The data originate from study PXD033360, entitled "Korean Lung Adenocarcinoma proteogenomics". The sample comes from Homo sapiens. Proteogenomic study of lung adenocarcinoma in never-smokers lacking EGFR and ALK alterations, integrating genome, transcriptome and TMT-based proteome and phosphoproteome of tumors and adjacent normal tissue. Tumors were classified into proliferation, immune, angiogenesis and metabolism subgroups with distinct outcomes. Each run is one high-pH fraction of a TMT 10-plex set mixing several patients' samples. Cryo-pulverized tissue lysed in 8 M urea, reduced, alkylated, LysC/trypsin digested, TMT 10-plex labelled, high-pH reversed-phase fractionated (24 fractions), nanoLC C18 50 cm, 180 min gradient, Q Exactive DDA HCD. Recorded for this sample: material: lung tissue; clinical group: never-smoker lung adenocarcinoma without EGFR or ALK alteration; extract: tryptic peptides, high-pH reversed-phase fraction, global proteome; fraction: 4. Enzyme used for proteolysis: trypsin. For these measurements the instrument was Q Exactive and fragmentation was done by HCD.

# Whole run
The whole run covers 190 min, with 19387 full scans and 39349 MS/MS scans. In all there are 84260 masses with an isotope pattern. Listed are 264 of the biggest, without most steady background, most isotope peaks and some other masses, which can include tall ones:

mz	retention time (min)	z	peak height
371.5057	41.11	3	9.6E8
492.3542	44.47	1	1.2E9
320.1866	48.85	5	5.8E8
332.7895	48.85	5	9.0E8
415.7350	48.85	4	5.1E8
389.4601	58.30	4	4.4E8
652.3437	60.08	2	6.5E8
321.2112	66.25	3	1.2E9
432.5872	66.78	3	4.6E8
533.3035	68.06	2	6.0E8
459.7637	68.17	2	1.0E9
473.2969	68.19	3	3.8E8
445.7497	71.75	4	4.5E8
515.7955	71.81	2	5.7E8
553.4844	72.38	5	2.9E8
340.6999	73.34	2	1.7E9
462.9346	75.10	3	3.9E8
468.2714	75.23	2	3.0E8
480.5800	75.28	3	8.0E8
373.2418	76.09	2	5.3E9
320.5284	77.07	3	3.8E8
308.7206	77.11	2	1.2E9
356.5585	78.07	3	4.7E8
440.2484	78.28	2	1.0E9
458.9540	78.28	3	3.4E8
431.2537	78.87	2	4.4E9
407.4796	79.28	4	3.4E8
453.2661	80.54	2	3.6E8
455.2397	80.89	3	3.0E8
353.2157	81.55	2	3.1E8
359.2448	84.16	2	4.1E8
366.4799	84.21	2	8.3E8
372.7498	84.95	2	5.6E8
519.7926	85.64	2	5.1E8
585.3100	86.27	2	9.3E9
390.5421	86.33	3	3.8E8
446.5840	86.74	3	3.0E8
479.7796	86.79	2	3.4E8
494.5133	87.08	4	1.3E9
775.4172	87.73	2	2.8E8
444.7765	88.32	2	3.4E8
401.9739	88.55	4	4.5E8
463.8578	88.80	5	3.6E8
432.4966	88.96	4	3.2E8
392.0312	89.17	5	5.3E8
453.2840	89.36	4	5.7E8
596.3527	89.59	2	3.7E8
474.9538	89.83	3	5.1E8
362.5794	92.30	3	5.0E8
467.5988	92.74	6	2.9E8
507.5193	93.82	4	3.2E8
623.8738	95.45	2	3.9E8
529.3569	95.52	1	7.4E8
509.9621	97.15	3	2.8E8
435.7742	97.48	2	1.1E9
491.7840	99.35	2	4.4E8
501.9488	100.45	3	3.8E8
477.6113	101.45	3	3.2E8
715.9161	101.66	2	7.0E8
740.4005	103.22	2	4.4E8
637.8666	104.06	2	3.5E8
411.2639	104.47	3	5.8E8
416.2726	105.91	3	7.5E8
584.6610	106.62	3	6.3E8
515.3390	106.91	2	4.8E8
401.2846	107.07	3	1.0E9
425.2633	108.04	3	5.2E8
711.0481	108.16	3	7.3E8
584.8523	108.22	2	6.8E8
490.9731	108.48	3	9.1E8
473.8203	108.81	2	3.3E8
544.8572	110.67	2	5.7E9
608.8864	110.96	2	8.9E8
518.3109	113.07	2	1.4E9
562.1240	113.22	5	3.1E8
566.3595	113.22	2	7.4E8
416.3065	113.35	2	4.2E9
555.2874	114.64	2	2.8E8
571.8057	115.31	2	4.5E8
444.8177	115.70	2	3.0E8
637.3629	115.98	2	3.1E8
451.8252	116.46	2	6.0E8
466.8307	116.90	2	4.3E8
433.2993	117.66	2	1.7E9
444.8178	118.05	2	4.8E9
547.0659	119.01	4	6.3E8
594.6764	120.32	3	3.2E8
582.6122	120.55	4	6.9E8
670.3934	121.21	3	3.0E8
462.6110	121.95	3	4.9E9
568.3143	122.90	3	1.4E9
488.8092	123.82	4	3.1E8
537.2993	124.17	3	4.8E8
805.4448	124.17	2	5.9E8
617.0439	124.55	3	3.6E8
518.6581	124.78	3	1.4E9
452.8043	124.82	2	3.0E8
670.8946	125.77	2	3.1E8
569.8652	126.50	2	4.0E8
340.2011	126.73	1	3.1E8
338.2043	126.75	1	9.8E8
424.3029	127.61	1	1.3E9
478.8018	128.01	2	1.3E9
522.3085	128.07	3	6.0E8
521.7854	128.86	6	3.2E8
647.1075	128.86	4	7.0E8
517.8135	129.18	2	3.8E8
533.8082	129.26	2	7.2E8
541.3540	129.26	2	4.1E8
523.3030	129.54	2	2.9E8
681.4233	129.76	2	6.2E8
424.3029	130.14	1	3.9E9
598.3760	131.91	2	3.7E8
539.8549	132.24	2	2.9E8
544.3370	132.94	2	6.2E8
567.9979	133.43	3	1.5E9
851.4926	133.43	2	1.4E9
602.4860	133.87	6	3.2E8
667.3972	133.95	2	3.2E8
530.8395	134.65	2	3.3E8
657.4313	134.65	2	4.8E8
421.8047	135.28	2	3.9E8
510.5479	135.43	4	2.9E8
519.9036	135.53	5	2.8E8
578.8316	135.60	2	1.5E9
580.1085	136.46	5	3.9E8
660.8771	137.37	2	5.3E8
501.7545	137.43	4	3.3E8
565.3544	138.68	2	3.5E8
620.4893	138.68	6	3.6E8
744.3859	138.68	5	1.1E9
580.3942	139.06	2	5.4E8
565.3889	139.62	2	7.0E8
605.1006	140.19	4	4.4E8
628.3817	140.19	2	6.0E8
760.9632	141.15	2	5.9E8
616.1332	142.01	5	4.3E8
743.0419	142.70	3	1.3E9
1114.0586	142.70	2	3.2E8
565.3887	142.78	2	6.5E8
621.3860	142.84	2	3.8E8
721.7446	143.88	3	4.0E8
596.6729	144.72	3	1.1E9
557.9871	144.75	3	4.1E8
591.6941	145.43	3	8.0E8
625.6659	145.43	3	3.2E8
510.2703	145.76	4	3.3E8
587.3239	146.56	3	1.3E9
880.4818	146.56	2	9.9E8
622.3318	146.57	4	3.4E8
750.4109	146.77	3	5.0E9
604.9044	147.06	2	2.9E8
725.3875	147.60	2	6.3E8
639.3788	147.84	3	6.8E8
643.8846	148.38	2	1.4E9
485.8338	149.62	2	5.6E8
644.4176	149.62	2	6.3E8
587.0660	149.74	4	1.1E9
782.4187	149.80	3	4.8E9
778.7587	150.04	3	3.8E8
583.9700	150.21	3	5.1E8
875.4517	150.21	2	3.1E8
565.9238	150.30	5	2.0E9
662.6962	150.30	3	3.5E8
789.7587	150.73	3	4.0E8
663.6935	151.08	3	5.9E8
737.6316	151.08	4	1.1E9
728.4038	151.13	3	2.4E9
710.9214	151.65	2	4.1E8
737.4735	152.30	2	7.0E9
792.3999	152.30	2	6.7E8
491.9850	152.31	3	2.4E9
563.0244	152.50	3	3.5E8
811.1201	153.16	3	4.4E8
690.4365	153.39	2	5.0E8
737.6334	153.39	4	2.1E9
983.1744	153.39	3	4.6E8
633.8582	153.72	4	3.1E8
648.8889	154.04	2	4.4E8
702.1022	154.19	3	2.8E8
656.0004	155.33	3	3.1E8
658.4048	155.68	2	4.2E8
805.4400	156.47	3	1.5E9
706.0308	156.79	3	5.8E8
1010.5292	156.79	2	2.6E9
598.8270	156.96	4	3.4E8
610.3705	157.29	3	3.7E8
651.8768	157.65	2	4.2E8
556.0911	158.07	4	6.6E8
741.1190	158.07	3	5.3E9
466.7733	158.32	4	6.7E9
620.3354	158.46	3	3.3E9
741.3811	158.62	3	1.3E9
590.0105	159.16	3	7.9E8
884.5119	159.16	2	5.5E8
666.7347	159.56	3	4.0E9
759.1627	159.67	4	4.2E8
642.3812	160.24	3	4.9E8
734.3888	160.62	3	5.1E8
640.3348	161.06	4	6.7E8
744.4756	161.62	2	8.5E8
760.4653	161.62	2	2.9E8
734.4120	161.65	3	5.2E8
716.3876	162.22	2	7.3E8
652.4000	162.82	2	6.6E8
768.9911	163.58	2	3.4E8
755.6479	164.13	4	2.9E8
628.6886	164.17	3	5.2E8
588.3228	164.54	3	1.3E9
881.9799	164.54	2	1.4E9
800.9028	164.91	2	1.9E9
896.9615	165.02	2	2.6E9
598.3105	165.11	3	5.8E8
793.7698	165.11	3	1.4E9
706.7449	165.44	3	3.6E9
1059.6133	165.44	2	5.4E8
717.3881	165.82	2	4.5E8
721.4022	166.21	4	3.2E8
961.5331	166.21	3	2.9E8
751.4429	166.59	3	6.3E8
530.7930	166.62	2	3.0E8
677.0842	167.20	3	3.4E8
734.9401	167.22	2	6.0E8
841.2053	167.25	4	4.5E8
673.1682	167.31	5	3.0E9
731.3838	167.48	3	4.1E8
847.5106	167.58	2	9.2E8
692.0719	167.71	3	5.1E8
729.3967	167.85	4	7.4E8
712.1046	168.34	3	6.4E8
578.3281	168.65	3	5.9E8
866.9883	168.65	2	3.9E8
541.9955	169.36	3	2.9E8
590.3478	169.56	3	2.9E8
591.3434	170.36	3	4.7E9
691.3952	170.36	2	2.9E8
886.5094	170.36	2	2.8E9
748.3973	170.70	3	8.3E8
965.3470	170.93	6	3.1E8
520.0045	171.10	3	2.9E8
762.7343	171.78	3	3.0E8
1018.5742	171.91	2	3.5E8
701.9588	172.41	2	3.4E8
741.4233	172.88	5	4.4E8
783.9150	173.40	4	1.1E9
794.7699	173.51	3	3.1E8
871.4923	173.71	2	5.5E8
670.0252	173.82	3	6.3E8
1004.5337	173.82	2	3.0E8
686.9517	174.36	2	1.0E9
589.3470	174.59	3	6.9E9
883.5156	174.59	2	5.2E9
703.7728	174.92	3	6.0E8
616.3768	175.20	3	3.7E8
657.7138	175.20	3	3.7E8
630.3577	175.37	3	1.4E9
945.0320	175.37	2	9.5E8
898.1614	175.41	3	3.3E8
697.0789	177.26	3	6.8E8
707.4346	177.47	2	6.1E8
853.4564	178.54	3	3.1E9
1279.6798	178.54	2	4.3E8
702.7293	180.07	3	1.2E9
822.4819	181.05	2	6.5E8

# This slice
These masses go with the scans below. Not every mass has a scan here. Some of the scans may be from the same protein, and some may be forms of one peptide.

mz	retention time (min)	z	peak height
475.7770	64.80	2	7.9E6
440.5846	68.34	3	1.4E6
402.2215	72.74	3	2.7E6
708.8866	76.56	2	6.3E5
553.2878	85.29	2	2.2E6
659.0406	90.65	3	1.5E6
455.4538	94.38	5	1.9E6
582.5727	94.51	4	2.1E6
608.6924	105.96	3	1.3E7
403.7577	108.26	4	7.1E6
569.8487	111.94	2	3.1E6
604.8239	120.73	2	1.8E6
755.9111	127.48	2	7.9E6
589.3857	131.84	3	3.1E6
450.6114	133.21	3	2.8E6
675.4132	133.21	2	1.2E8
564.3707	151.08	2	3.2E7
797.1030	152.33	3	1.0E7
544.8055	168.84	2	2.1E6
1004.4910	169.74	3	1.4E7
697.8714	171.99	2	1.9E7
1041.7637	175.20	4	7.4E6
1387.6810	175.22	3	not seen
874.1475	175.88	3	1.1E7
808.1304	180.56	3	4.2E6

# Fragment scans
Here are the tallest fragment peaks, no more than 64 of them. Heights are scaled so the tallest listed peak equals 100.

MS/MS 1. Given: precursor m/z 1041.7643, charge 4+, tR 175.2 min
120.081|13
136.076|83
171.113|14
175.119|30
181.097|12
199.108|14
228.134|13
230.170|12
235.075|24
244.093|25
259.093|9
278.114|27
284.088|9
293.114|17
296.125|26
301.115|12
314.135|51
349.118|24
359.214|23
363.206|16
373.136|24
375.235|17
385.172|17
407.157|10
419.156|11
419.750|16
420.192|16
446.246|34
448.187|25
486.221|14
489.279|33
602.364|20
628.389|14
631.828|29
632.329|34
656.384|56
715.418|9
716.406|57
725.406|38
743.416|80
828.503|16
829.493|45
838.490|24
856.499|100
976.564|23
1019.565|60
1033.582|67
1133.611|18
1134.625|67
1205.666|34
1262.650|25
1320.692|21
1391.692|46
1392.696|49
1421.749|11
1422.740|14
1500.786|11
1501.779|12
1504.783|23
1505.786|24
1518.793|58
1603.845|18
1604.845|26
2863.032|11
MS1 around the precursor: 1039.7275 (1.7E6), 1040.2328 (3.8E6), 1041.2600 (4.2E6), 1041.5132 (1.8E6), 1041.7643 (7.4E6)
Peptide: (tmt)-ESPLSLYNEELVSM(ox)NVQGDYEPTDATGFININSLR isolated at M+3 [fairly confident]
Peak identities:
mz,ion
120.08,F immonium
136.08,Y immonium
171.11,int PT-CO
175.12,y1
181.10,int PT-H2O
199.11,int PT
228.13,int VQ
230.17,whole tag
235.08,int SM(ox)
244.09,int NE
259.09,int EE
278.11,int YN
293.11,int YE
296.13,int PTD-H2O
301.12,int QGD
314.14,int PTD
349.12,int SM(ox)N
359.21,b1
373.14,int NEE
375.24,y3
385.17,int PTDA
407.16,int YNE
446.25,b2
448.19,int VSM(ox)N
486.22,int NEEL
489.28,y4
602.36,y5
628.39,a4
656.38,b4
715.42,a5
716.41,y6
725.41,b5-H2O
743.42,b5
828.50,a6
829.49,y7
838.49,b6-H2O
856.50,b6
976.56,y8
1019.57,b7
1033.58,y9
1133.61,b8
1134.63,y10
1205.67,y11
1262.65,b9
1320.69,y12
1391.69,b10
1392.70,b10 iso1
1421.75,y13
1422.74,y13 iso1
1500.79,y14-H2O
1501.78,y14-NH3
1504.78,b11
1505.79,b11 iso1
1518.79,y14
1603.85,b12
1604.85,b12 iso1

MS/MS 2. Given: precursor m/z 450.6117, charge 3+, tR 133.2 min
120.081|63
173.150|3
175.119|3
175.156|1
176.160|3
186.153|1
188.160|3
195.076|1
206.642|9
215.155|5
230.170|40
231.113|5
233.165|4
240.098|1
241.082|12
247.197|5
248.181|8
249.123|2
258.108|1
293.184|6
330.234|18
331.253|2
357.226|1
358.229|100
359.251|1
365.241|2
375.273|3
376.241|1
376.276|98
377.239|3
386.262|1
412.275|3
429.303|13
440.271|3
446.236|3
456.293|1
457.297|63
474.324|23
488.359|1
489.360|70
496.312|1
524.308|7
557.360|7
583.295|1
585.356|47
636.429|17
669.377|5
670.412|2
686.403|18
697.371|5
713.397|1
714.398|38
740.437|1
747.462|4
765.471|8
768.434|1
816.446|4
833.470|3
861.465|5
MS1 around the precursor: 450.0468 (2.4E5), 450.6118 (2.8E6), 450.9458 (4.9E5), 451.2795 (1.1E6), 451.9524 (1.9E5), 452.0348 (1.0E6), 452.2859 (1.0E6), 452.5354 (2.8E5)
Peptide: (tmt)-QVQEFLK(tmt) [confident]
Peak identities:
mz,ion
120.08,F immonium
230.17,whole tag
240.10,int QE-H2O
258.11,int QE
330.23,a1
358.23,b1
359.25,y1-NH3
376.28,y1
429.30,a2
440.27,b2-NH3
457.30,b2
489.36,y2
557.36,a3
585.36,b3
636.43,y3
686.40,a4
697.37,b4-NH3
714.40,b4
747.46,y4-H2O
765.47,y4
833.47,a5
861.47,b5

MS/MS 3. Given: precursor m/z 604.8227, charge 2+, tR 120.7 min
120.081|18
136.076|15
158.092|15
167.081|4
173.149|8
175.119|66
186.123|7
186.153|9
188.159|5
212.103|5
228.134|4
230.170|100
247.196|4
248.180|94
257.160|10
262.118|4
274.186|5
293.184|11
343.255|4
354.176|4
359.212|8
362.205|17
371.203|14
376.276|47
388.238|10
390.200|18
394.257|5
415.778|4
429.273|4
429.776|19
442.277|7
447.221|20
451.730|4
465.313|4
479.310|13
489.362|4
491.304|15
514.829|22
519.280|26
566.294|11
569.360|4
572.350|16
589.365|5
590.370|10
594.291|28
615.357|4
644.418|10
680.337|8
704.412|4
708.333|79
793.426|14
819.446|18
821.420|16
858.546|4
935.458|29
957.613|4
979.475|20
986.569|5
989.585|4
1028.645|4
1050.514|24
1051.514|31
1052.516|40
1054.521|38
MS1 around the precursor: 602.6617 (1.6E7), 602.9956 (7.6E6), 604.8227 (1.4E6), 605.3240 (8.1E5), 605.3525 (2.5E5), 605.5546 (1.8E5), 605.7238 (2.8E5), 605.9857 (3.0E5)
Peptide: (tmt)-C(cam)GFNINVR [confident]
Peak identities:
mz,ion
120.08,F immonium
158.09,y1-NH3
175.12,y1
230.17,whole tag
257.16,y2-NH3
274.19,y2
362.21,a1
371.20,y3-NH3
390.20,b1
447.22,b2
566.29,a3
594.29,b3
615.36,y5
680.34,a4
708.33,b4
793.43,a5
819.45,y7
821.42,b5
935.46,b6

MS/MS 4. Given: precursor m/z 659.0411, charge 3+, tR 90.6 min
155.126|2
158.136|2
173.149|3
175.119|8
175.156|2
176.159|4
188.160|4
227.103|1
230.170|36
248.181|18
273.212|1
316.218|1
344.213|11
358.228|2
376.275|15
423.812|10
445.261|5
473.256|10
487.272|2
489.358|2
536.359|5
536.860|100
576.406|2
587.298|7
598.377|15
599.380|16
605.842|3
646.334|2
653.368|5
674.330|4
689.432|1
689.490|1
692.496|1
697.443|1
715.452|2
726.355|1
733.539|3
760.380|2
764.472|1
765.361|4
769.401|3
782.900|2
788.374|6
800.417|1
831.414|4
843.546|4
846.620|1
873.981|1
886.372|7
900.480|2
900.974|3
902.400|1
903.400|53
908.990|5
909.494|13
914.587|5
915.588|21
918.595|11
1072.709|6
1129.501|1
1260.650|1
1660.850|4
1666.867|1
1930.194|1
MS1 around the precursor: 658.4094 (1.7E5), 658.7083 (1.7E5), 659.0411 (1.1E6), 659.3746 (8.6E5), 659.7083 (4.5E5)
Peptide: (tmt)-NENSNDPELK(tmt)K(tmt) [confident]
Peak identities:
mz,ion
227.10,int PE
230.17,whole tag
316.22,a1
344.21,b1
376.28,y1
423.81,y3 2+
445.26,a2
473.26,b2
536.86,y5 2+
587.30,b3
646.33,a4
653.37,prec-NH3 3+
674.33,b4
697.44,int PELK(tmt)
733.54,y2
760.38,a5
788.37,b5
800.42,b10 2+
846.62,y3
886.37,b6-NH3
903.40,b6
1072.71,y5
1129.50,b8

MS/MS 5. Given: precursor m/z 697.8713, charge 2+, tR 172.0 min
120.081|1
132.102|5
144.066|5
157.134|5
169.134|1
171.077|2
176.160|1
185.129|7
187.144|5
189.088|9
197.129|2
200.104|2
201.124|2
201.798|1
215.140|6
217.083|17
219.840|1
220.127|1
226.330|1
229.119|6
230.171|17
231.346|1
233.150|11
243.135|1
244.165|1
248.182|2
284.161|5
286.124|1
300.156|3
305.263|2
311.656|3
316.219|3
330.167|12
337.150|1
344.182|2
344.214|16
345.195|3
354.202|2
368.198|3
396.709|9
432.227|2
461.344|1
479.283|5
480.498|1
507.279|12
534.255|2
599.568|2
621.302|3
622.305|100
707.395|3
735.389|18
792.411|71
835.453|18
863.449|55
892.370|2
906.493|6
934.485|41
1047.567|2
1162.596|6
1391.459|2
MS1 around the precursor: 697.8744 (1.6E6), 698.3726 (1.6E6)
Peptide: (tmt)-NYDIGAALDTI [confident]
Peak identities:
mz,ion
132.10,y1
157.13,int AL-CO
185.13,int AL
189.09,int DT-CO
200.10,int GAA
201.12,int DI-CO
215.14,y2-H2O
217.08,int DT
229.12,int DI
230.17,whole tag
233.15,y2
300.16,int ALD
316.22,a1
330.17,y3-H2O
344.21,b1
479.28,a2
507.28,b2
622.31,b3
707.40,a4
735.39,b4
792.41,b5
835.45,a6
863.45,b6
906.49,a7
934.49,b7
1047.57,b8
1162.60,b9

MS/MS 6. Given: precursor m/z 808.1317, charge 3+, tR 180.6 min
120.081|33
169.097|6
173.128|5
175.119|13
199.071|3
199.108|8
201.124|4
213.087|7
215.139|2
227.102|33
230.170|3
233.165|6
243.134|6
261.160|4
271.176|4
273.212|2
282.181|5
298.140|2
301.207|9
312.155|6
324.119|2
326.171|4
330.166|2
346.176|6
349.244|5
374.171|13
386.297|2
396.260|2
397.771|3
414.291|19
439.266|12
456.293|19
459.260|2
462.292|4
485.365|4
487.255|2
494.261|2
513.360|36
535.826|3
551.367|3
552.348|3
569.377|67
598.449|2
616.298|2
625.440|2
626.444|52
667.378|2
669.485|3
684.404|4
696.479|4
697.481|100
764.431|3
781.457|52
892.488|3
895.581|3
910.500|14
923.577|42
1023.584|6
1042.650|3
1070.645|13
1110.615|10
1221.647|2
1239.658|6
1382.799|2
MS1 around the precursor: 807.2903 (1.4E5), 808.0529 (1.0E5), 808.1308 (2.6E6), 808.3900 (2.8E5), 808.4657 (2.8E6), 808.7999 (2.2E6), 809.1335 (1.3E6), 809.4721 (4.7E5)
Peptide: (tmt)-ALVLAPEFLESLEPDLPALR [confident]
Peak identities:
mz,ion
120.08,F immonium
169.10,int AP
173.13,int SL-CO
175.12,y1
199.11,int PE-CO
201.12,int SL
213.09,int PD
215.14,int LE-CO
227.10,int PE
230.17,whole tag
233.17,int FL-CO
243.13,int LE
261.16,int FL
271.18,y2-NH3
273.21,a1
282.18,int LAP
298.14,int APE
301.21,b1
312.16,int LES-H2O
326.17,int PDL
330.17,int LES
374.17,int PEF
386.30,a2
414.29,b2
439.27,y4-NH3
456.29,y4
485.37,a3
487.26,int PEFL
494.26,int PDLPA
513.36,b3
552.35,y5-NH3
569.38,y5
598.45,a4
616.30,int PEFLE
626.44,b4
667.38,y6-NH3
669.49,a5
684.40,y6
697.48,b5
764.43,y7-NH3
781.46,y7
892.49,y8-H2O
895.58,a7
910.50,y8
923.58,b7
1023.58,y9
1042.65,a8
1070.65,b8
1110.62,y10
1221.65,y11-H2O
1239.66,y11

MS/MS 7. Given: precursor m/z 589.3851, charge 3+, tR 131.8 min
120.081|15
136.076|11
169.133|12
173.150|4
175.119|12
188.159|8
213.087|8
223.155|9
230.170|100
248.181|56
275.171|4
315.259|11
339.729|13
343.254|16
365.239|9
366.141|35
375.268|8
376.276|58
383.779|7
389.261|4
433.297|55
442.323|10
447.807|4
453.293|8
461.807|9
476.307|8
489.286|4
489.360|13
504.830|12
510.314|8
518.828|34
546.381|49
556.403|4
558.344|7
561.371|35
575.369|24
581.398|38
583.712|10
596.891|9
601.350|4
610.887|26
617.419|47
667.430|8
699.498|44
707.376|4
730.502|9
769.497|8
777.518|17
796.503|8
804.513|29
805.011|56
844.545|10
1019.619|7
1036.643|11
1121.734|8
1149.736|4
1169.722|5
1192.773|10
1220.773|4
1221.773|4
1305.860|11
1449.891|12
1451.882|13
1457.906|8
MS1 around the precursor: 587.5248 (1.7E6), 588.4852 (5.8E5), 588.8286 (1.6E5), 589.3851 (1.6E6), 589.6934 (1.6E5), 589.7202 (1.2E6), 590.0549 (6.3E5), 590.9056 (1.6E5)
Peptide: (tmt)-LVRPVQNLALGK(tmt) [confident]
Peak identities:
mz,ion
230.17,whole tag
315.26,a1
339.73,b4-NH3 2+
343.25,b1
376.28,y1
389.26,b5-NH3 2+
433.30,y2
442.32,b2
453.29,b6-NH3 2+
461.81,b6 2+
510.31,b7-NH3 2+
518.83,b7 2+
546.38,y3
575.37,b8 2+
581.40,b3-NH3
583.71,prec-NH3 3+
610.89,b9 2+
617.42,y4
667.43,b10 2+
730.50,y5
777.52,b5-NH3
844.55,y6
1019.62,b7-NH3
1036.64,b7
1121.73,a8
1149.74,b8
1192.77,a9
1220.77,b9
1221.77,b9 iso1

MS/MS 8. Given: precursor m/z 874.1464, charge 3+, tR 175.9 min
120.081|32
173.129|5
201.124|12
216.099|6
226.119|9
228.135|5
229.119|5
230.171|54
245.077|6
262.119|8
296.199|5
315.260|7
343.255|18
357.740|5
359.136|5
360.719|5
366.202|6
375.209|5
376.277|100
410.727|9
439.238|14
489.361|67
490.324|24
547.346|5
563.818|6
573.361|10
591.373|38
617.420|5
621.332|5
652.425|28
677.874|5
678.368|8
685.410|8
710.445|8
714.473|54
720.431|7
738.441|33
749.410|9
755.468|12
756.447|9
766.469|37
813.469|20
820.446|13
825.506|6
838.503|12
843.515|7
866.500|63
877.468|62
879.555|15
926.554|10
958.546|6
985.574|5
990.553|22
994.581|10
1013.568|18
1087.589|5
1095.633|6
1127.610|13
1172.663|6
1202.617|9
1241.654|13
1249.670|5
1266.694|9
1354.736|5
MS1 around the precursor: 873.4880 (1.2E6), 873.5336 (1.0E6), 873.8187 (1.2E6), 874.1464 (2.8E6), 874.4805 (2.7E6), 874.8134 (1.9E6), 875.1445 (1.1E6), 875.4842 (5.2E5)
Peptide: (tmt)-LFTFQFNNLGNTDINYIK(tmt) [confident]
Peak identities:
mz,ion
120.08,F immonium
201.12,int DI-CO
216.10,int NT
228.14,int NL
229.12,int DI
230.17,whole tag
262.12,int FN
315.26,a1
343.26,b1
376.28,y1
489.36,y2
490.32,b2
573.36,b3-H2O
591.37,b3
652.43,y3
710.45,a4
720.43,b4-H2O
738.44,b4
766.47,y4
838.50,a5
866.50,b5
879.56,y5
985.57,a6
994.58,y6
1013.57,b6
1095.63,y7
1127.61,b7
1241.65,b8
1249.67,y9-NH3
1266.69,y9
1354.74,b9

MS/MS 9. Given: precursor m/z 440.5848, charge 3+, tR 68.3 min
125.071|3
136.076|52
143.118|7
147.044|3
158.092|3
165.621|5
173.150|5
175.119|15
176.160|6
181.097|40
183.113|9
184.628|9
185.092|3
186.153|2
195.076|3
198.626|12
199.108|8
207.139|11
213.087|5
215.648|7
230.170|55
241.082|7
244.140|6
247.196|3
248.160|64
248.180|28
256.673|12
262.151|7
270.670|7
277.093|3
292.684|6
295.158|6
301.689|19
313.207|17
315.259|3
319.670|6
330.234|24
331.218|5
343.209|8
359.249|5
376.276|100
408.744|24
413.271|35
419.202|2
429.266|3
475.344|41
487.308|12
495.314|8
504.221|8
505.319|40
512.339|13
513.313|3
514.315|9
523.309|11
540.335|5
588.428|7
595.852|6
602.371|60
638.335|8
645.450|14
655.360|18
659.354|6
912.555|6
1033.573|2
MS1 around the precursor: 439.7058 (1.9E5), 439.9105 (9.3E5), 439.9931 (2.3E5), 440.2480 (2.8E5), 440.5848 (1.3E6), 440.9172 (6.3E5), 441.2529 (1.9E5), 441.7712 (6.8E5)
Peptide: unknown

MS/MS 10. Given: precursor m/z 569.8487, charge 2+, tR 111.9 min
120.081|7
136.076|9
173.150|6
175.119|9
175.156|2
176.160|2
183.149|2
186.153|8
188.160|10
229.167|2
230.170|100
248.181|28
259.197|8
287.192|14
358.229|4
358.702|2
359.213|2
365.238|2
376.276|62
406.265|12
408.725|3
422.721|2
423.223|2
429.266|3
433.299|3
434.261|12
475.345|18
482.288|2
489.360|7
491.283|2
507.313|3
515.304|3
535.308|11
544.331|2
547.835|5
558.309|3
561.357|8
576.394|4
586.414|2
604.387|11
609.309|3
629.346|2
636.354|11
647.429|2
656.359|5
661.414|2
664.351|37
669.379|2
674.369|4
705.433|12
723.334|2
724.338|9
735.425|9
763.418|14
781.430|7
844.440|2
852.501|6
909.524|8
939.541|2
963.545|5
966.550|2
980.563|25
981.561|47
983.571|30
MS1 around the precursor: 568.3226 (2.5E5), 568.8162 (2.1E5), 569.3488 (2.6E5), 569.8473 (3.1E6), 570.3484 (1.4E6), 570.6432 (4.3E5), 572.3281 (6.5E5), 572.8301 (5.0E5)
Peptide: no reliable match

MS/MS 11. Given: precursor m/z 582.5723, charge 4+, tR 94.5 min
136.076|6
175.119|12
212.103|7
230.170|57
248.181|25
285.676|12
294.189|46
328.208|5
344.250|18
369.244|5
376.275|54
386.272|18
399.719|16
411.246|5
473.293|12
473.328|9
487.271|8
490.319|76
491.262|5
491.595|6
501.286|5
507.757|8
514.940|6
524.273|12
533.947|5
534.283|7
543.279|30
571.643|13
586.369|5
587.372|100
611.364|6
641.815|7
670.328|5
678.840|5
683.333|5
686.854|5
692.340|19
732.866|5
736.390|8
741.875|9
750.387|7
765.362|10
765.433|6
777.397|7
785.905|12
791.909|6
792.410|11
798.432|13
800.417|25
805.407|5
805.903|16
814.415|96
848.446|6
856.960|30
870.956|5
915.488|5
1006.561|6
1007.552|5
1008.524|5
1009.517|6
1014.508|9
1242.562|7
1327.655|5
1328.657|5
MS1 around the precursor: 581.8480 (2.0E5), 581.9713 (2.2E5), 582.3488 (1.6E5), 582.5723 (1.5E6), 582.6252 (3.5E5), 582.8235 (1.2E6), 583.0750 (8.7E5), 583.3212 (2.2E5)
Peptide: (tmt)-RPAEDTDRETVAGIPNK(tmt) [confident]
Peak identities:
mz,ion
212.10,int PN
230.17,whole tag
285.68,y3-NH3 2+
294.19,y3 2+
376.28,y1
386.27,b1
399.72,b5 2+
473.29,y2-NH3
490.32,y2
507.76,b7 2+
524.27,b12 3+
543.28,b13 3+
587.37,y3
641.82,b9-NH3 2+
692.34,b10-NH3 2+
741.88,b11-NH3 2+
750.39,b11 2+
765.43,y12 2+
777.40,b12-NH3 2+
785.91,b12 2+
798.43,b5
805.41,b13-H2O 2+
805.90,b13-NH3 2+
814.42,b13 2+
870.96,b14 2+
1014.51,b7

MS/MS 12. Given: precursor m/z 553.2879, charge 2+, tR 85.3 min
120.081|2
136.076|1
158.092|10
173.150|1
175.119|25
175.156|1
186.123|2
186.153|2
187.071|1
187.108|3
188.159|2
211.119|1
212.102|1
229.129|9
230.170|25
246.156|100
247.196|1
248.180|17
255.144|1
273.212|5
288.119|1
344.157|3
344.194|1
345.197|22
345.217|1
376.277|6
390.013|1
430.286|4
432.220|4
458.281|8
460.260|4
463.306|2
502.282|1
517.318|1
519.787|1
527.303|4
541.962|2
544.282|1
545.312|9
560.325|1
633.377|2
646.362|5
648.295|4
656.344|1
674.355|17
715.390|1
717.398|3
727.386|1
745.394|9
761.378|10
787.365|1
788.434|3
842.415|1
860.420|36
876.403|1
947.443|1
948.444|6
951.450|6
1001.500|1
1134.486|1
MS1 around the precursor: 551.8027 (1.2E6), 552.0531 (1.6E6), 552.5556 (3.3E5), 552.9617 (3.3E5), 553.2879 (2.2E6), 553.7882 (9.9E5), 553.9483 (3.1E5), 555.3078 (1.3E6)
Peptide: (tmt)-DLSEADAR [confident]
Peak identities:
mz,ion
158.09,y1-NH3
175.12,y1
187.07,int AD
229.13,y2-NH3
230.17,whole tag
246.16,y2
288.12,int SEA
344.16,y3-NH3
345.20,b1
430.29,a2
432.22,y4
458.28,b2
517.32,a3
527.30,b3-H2O
544.28,prec-H2O 2+
545.31,b3
646.36,a4
648.30,y6
656.34,b4-H2O
674.36,b4
717.40,a5
727.39,b5-H2O
745.39,b5
761.38,y7
842.42,b6-H2O
860.42,b6

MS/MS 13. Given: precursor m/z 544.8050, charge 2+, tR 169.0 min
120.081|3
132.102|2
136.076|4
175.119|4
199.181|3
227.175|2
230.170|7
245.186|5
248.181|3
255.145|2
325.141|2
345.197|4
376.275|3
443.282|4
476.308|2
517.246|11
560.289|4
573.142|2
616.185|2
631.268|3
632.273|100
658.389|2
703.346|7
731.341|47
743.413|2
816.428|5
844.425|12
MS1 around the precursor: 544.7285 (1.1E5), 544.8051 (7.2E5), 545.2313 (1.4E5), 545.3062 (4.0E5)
Peptide: (tmt)-DGDDVIII [confident]
Peak identities:
mz,ion
132.10,y1
227.18,y2-H2O
230.17,whole tag
245.19,y2
345.20,b1
517.25,b3
632.27,b4
703.35,a5
731.34,b5
816.43,a6
844.43,b6

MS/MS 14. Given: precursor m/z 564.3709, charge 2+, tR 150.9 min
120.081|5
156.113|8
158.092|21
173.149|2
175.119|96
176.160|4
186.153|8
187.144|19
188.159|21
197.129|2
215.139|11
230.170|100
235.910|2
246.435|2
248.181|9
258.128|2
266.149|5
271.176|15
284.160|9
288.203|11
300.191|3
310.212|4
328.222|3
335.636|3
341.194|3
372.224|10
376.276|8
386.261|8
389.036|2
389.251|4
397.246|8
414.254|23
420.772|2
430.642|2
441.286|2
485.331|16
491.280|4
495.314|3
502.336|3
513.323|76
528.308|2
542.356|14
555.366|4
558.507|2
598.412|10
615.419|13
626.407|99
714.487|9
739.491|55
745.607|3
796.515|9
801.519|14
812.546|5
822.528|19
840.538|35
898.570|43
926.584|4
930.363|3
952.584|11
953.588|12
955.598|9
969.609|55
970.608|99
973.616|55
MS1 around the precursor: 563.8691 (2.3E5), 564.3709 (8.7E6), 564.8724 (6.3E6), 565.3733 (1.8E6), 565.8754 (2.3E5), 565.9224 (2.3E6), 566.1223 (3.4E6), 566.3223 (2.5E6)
Peptide: (tmt)-PSVLLTLR [confident]
Peak identities:
mz,ion
158.09,y1-NH3
175.12,y1
187.14,int LT-CO
197.13,int LT-H2O
215.14,int LT
230.17,whole tag
271.18,y2-NH3
288.20,y2
300.19,int SVL
310.21,int LLT-H2O
328.22,int LLT
372.22,y3-NH3
386.26,a2
389.25,y3
414.25,b2
485.33,a3
495.31,b3-H2O
502.34,y4
513.32,b3
555.37,prec-H2O 2+
598.41,a4
615.42,y5
626.41,b4
714.49,y6
739.49,b5
801.52,y7
812.55,a6
822.53,b6-H2O
840.54,b6

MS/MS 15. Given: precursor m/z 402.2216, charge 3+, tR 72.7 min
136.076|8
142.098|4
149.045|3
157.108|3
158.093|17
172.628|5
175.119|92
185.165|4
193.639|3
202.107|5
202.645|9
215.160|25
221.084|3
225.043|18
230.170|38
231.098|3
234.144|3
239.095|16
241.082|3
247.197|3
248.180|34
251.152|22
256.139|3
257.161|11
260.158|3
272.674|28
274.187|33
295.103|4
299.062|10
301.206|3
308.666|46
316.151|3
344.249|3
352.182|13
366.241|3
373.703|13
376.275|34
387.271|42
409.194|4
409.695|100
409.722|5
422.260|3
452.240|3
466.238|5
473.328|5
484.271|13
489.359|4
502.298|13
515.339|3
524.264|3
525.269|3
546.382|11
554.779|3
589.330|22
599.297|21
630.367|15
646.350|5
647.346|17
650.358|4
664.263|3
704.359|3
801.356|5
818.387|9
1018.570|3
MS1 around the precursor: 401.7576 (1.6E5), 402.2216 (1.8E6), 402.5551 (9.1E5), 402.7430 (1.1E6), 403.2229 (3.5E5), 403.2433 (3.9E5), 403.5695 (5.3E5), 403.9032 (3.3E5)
Peptide: (tmt)-RDDSDLVR [confident]
Peak identities:
mz,ion
157.11,y1-H2O
158.09,y1-NH3
175.12,y1
193.64,b1 2+
230.17,whole tag
251.15,b2 2+
257.16,y2-NH3
274.19,y2
308.67,b3 2+
316.15,int SDL
352.18,b4 2+
387.27,y3
409.70,b5 2+
466.24,b6 2+
484.27,b2-NH3
502.30,y4
589.33,y5
599.30,b3-NH3
704.36,y6
801.36,b5-NH3
818.39,b5

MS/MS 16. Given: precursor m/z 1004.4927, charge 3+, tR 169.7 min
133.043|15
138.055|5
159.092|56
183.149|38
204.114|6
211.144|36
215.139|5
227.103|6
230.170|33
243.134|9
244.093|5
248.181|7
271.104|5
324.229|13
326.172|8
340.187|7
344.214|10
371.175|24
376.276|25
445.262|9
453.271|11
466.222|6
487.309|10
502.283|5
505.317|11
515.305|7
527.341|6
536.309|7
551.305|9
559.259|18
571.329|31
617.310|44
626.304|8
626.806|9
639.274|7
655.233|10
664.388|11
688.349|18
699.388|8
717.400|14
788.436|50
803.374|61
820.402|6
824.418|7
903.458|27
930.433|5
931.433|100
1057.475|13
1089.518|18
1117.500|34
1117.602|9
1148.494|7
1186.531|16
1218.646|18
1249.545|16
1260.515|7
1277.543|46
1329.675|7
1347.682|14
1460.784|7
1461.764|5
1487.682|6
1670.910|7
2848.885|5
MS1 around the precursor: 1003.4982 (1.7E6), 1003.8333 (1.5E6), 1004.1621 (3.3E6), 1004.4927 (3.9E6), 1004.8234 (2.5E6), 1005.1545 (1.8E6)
Peptide: (tmt)-NTGDADQWC(cam)PLLETLTDAEM(ox)EK(tmt) [fairly confident]
Peak identities:
mz,ion
133.04,C(cam) immonium
159.09,W immonium
183.15,int PL-CO
211.14,int PL
215.14,int TL
230.17,whole tag
243.13,int LE
244.09,int DQ
324.23,int PLL
344.21,b1
371.18,int C(cam)PL
376.28,y1
445.26,b2
453.27,int PLLE
487.31,y2-H2O
502.28,b3
505.32,y2
617.31,b4
688.35,b5
717.40,y4-CH4SO
788.44,y5-CH4SO
803.37,b6
903.46,y6-CH4SO
931.43,b7
1117.60,y8-CH4SO
1218.65,y9-CH4SO
1249.55,a9
1260.52,b9-NH3
1277.54,b9
1347.68,y10-CH4SO
1487.68,b11
1670.91,y13-CH4SO

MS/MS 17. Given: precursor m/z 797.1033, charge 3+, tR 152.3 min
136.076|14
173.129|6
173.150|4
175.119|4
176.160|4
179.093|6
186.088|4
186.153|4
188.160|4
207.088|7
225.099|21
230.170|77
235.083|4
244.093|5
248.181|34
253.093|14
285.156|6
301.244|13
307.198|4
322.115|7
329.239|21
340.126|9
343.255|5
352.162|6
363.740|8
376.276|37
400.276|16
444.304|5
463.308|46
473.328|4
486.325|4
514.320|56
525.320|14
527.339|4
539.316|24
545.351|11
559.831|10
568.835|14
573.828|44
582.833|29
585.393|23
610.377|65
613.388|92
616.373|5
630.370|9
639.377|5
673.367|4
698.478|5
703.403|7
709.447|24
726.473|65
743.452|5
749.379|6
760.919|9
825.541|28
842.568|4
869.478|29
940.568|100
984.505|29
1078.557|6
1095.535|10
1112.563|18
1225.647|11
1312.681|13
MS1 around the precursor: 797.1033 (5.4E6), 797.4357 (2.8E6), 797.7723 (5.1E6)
Peptide: (tmt)-VANVIVDHSLQDC(cam)VFSK(tmt) [confident]
Peak identities:
mz,ion
186.09,int AN
207.09,int HS-H2O
225.10,int HS
230.17,whole tag
244.09,int QD
253.09,int DH
285.16,int ANV
301.24,a1
322.12,int DHS-H2O
329.24,b1
340.13,int DHS
352.16,int VDH
376.28,y1
400.28,b2
463.31,y2
486.33,a3
514.32,b3
539.32,b8 2+
573.83,b9-H2O 2+
582.83,b9 2+
585.39,a4
610.38,y3
613.39,b4
630.37,b10-H2O 2+
639.38,b10 2+
698.48,a5
703.40,b11 2+
709.45,y4
726.47,b5
760.92,b12 2+
825.54,b6
869.48,y5
940.57,b7
984.51,y6
1095.54,y7-NH3
1112.56,y7
1225.65,y8
1312.68,y9

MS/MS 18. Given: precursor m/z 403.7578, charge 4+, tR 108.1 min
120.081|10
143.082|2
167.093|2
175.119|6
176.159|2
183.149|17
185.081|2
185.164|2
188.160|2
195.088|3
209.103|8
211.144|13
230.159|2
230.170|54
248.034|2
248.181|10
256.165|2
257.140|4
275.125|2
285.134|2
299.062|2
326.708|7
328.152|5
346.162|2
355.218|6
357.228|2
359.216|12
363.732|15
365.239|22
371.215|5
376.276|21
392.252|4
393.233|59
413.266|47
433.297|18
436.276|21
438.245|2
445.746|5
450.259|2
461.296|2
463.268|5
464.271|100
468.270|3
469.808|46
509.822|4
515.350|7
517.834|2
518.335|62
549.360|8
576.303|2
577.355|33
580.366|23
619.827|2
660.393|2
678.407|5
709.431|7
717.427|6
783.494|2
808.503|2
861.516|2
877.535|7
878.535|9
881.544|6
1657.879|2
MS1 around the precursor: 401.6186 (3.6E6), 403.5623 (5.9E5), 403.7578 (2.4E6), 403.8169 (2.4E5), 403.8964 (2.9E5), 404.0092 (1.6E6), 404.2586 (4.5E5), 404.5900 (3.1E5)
Peptide: (tmt)-YALPLVGHRK(tmt) [confident]
Peak identities:
mz,ion
167.09,int GH-CO
183.15,int LP-CO
195.09,int GH
211.14,int LP
230.17,whole tag
326.71,y3-NH3 2+
355.22,y4-NH3 2+
363.73,y4 2+
365.24,a1
376.28,y1
393.23,b1
413.27,y5 2+
436.28,a2
450.26,int VGHR
461.30,y6-NH3 2+
464.27,b2
469.81,y6 2+
509.82,y7-NH3 2+
515.35,y2-NH3
518.34,y7 2+
549.36,a3
577.36,b3
660.39,int PLVGHR
709.43,y4-NH3
808.50,y5-NH3

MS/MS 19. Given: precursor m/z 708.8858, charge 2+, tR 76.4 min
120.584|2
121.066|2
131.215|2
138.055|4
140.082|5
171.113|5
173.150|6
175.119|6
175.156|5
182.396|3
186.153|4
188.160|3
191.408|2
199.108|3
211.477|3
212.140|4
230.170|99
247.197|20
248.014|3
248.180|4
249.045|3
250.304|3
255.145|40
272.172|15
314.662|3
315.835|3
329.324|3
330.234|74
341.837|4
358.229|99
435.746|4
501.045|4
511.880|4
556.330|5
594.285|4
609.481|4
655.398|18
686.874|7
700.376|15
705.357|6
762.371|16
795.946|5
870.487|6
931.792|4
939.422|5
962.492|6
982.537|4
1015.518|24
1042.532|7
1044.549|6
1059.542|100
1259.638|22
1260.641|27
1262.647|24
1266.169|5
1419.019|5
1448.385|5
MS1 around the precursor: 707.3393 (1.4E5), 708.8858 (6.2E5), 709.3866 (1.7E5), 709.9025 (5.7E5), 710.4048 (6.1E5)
Peptide: (tmt)-QPTVGGTSSTPR [confident]
Peak identities:
mz,ion
171.11,int PT-CO
175.12,y1
199.11,int PT
230.17,whole tag
255.15,y2-NH3
272.17,y2
330.23,a1
358.23,b1
556.33,b3
655.40,b4
700.38,prec-NH3 2+
705.36,y7
762.37,y8
870.49,b7
962.49,y10
1044.55,b9
1059.54,y11

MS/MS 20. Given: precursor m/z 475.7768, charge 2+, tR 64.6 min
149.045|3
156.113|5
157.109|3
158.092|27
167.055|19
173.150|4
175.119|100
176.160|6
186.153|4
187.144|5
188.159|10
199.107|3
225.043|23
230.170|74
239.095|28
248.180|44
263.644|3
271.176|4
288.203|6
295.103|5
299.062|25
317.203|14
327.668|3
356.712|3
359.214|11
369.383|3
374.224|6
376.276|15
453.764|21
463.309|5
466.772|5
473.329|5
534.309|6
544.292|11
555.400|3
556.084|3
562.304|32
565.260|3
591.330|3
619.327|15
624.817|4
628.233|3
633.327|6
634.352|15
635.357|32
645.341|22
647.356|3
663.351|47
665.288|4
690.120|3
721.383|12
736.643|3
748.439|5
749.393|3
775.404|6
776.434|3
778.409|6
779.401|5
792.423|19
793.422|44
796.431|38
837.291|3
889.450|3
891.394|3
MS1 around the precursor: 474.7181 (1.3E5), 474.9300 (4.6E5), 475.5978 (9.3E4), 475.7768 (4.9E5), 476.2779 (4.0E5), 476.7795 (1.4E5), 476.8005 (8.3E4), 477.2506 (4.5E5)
Peptide: (tmt)-SGTSTLR [leaning]; or (tmt)-SGTSTIR [doubtful]
These differ only by I and L, which have the same mass.
Peak identities (top candidate):
mz,ion
157.11,y1-H2O
158.09,y1-NH3
175.12,y1
230.17,whole tag
271.18,y2-NH3
288.20,y2
317.20,b1
374.22,b2
466.77,prec-H2O 2+
534.31,a4
544.29,b4-H2O
562.30,b4
634.35,y6
635.36,a5
645.34,b5-H2O
663.35,b5
748.44,a6
776.43,b6

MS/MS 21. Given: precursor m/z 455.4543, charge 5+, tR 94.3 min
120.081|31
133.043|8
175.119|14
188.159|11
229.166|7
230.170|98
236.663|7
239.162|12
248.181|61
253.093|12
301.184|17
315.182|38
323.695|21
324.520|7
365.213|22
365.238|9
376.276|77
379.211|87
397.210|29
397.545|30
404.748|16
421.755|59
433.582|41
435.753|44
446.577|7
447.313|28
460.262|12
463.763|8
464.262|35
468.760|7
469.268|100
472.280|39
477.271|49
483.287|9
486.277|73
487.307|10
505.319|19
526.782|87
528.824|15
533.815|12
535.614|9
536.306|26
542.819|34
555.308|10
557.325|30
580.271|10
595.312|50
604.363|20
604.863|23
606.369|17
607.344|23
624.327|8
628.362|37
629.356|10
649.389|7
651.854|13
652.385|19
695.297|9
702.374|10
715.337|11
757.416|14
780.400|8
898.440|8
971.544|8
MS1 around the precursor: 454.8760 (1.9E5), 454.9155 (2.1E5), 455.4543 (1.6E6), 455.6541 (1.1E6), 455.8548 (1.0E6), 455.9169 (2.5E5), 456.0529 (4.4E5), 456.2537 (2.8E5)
Peptide: (tmt)-RNEQLTLHDERFEK(tmt) [confident]
Peak identities:
mz,ion
120.08,F immonium
230.17,whole tag
253.09,int HD
315.18,b3 2+
376.28,y1
379.21,b4 2+
397.21,y7 3+
397.55,y7 3+ iso1
404.75,y4 2+
435.75,b5 2+
460.26,y5-H2O 2+
469.27,y5 2+
477.27,b6-H2O 2+
483.29,b2-NH3
486.28,b6 2+
487.31,y2-H2O
505.32,y2
526.78,y6 2+
533.82,b7-H2O 2+
542.82,b7 2+
595.31,y7 2+
629.36,b3
651.85,y8 2+
652.39,y3
702.37,y9 2+
757.42,b4
971.54,b6

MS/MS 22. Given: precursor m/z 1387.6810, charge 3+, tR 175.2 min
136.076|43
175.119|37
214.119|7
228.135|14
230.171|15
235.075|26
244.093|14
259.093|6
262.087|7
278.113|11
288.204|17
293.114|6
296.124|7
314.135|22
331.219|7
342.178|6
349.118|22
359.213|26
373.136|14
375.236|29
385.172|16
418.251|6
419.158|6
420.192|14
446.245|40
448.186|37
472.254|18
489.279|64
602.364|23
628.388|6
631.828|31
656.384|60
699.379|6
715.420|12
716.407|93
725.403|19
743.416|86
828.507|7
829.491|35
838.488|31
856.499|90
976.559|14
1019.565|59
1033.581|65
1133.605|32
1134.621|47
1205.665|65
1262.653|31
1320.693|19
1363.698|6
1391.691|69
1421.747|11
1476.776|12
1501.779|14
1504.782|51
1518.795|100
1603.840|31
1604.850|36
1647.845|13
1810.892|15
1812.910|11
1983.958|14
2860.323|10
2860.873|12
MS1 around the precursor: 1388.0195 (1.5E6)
Peptide: (tmt)-ESPLSLYNEELVSM(ox)NVQGDYEPTDATGFININSLR [confident]
Peak identities:
mz,ion
136.08,Y immonium
175.12,y1
214.12,int NV
228.14,int VQ
230.17,whole tag
235.08,int SM(ox)
244.09,int NE
259.09,int EE
262.09,int M(ox)N
278.11,int YN
288.20,y2
293.11,int YE
296.12,int PTD-H2O
314.14,int PTD
331.22,a1
342.18,int NVQ
349.12,int SM(ox)N
359.21,b1
373.14,int NEE
375.24,y3
385.17,int PTDA
418.25,a2
446.25,b2
448.19,int VSM(ox)N
472.25,y4-NH3
489.28,y4
602.36,y5
628.39,a4
656.38,b4
699.38,y6-NH3
715.42,a5
716.41,y6
725.40,b5-H2O
743.42,b5
828.51,a6
829.49,y7
838.49,b6-H2O
856.50,b6
976.56,y8
1019.57,b7
1033.58,y9
1133.61,b8
1134.62,y10
1205.67,y11
1262.65,b9
1320.69,y12
1363.70,a10
1391.69,b10
1421.75,y13
1476.78,a11
1501.78,y14-NH3
1504.78,b11
1518.80,y14
1603.84,b12
1604.85,b12 iso1
1647.85,y15
1810.89,y16

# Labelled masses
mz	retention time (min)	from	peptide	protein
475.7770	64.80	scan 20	(tmt)-SGTSTLR (I or L uncertain)	PDS5B (or a close relative)
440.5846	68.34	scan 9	not assigned	-
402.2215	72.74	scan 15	(tmt)-RDDSDLVR	PDS5B
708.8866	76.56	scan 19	(tmt)-QPTVGGTSSTPR	ARID2
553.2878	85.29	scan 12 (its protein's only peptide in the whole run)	(tmt)-DLSEADAR	IRF7 (rests on one peptide)
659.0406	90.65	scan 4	(tmt)-NENSNDPELK(tmt)K(tmt)	DNAJC10
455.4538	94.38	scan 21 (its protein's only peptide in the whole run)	(tmt)-RNEQLTLHDERFEK(tmt)	LTV1 (rests on one peptide)
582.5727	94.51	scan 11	(tmt)-RPAEDTDRETVAGIPNK(tmt)	ARID2
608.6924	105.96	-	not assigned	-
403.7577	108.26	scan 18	(tmt)-YALPLVGHRK(tmt)	PDIA4
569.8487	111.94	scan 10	not assigned	-
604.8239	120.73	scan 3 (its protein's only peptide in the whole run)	(tmt)-C(cam)GFNINVR	POLR1H (rests on one peptide)
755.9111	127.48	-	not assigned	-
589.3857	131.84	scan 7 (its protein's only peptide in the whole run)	(tmt)-LVRPVQNLALGK(tmt)	POLR1B (rests on one peptide)
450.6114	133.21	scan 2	(tmt)-QVQEFLK(tmt)	PDIA4
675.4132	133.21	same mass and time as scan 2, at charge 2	(tmt)-QVQEFLK(tmt)	PDIA4
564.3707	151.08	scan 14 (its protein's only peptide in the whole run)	(tmt)-PSVLLTLR	PEPD (rests on one peptide)
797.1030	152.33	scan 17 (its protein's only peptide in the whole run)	(tmt)-VANVIVDHSLQDC(cam)VFSK(tmt)	MIF4GD (rests on one peptide)
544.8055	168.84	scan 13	(tmt)-DGDDVIII	PDIA4
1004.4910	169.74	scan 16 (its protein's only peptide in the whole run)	(tmt)-NTGDADQWC(cam)PLLETLTDAEM(ox)EK(tmt)	SMARCB1 (rests on one peptide)
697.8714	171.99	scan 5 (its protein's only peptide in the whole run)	(tmt)-NYDIGAALDTI	SQSTM1 (rests on one peptide)
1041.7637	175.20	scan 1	(tmt)-ESPLSLYNEELVSM(ox)NVQGDYEPTDATGFININSLR isolated at M+3	ASS1
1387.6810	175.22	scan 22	(tmt)-ESPLSLYNEELVSM(ox)NVQGDYEPTDATGFININSLR	ASS1
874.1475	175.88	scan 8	(tmt)-LFTFQFNNLGNTDINYIK(tmt)	USP15
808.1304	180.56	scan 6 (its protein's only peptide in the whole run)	(tmt)-ALVLAPEFLESLEPDLPALR	SLC27A3 (rests on one peptide)

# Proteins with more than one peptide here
- Scans 2, 13 and 18: 3 peptides of Protein disulfide-isomerase A4 (PDIA4, P13667). These scans cover residues 295-309 and 392-401 of its 645 residues.
- Scans 11 and 19: 2 peptides of AT-rich interactive domain-containing protein 2 (ARID2, Q68CP9). These scans cover residues 1517-1533 and 1717-1728 of its 1835 residues.
- Scans 15 and 20: 2 peptides of Sister chromatid cohesion protein PDS5 homolog B (PDS5B, Q9NTI5). These scans cover residues 846-852 and 1201-1208 of its 1447 residues. 1 of the peptides could also come from a close relative.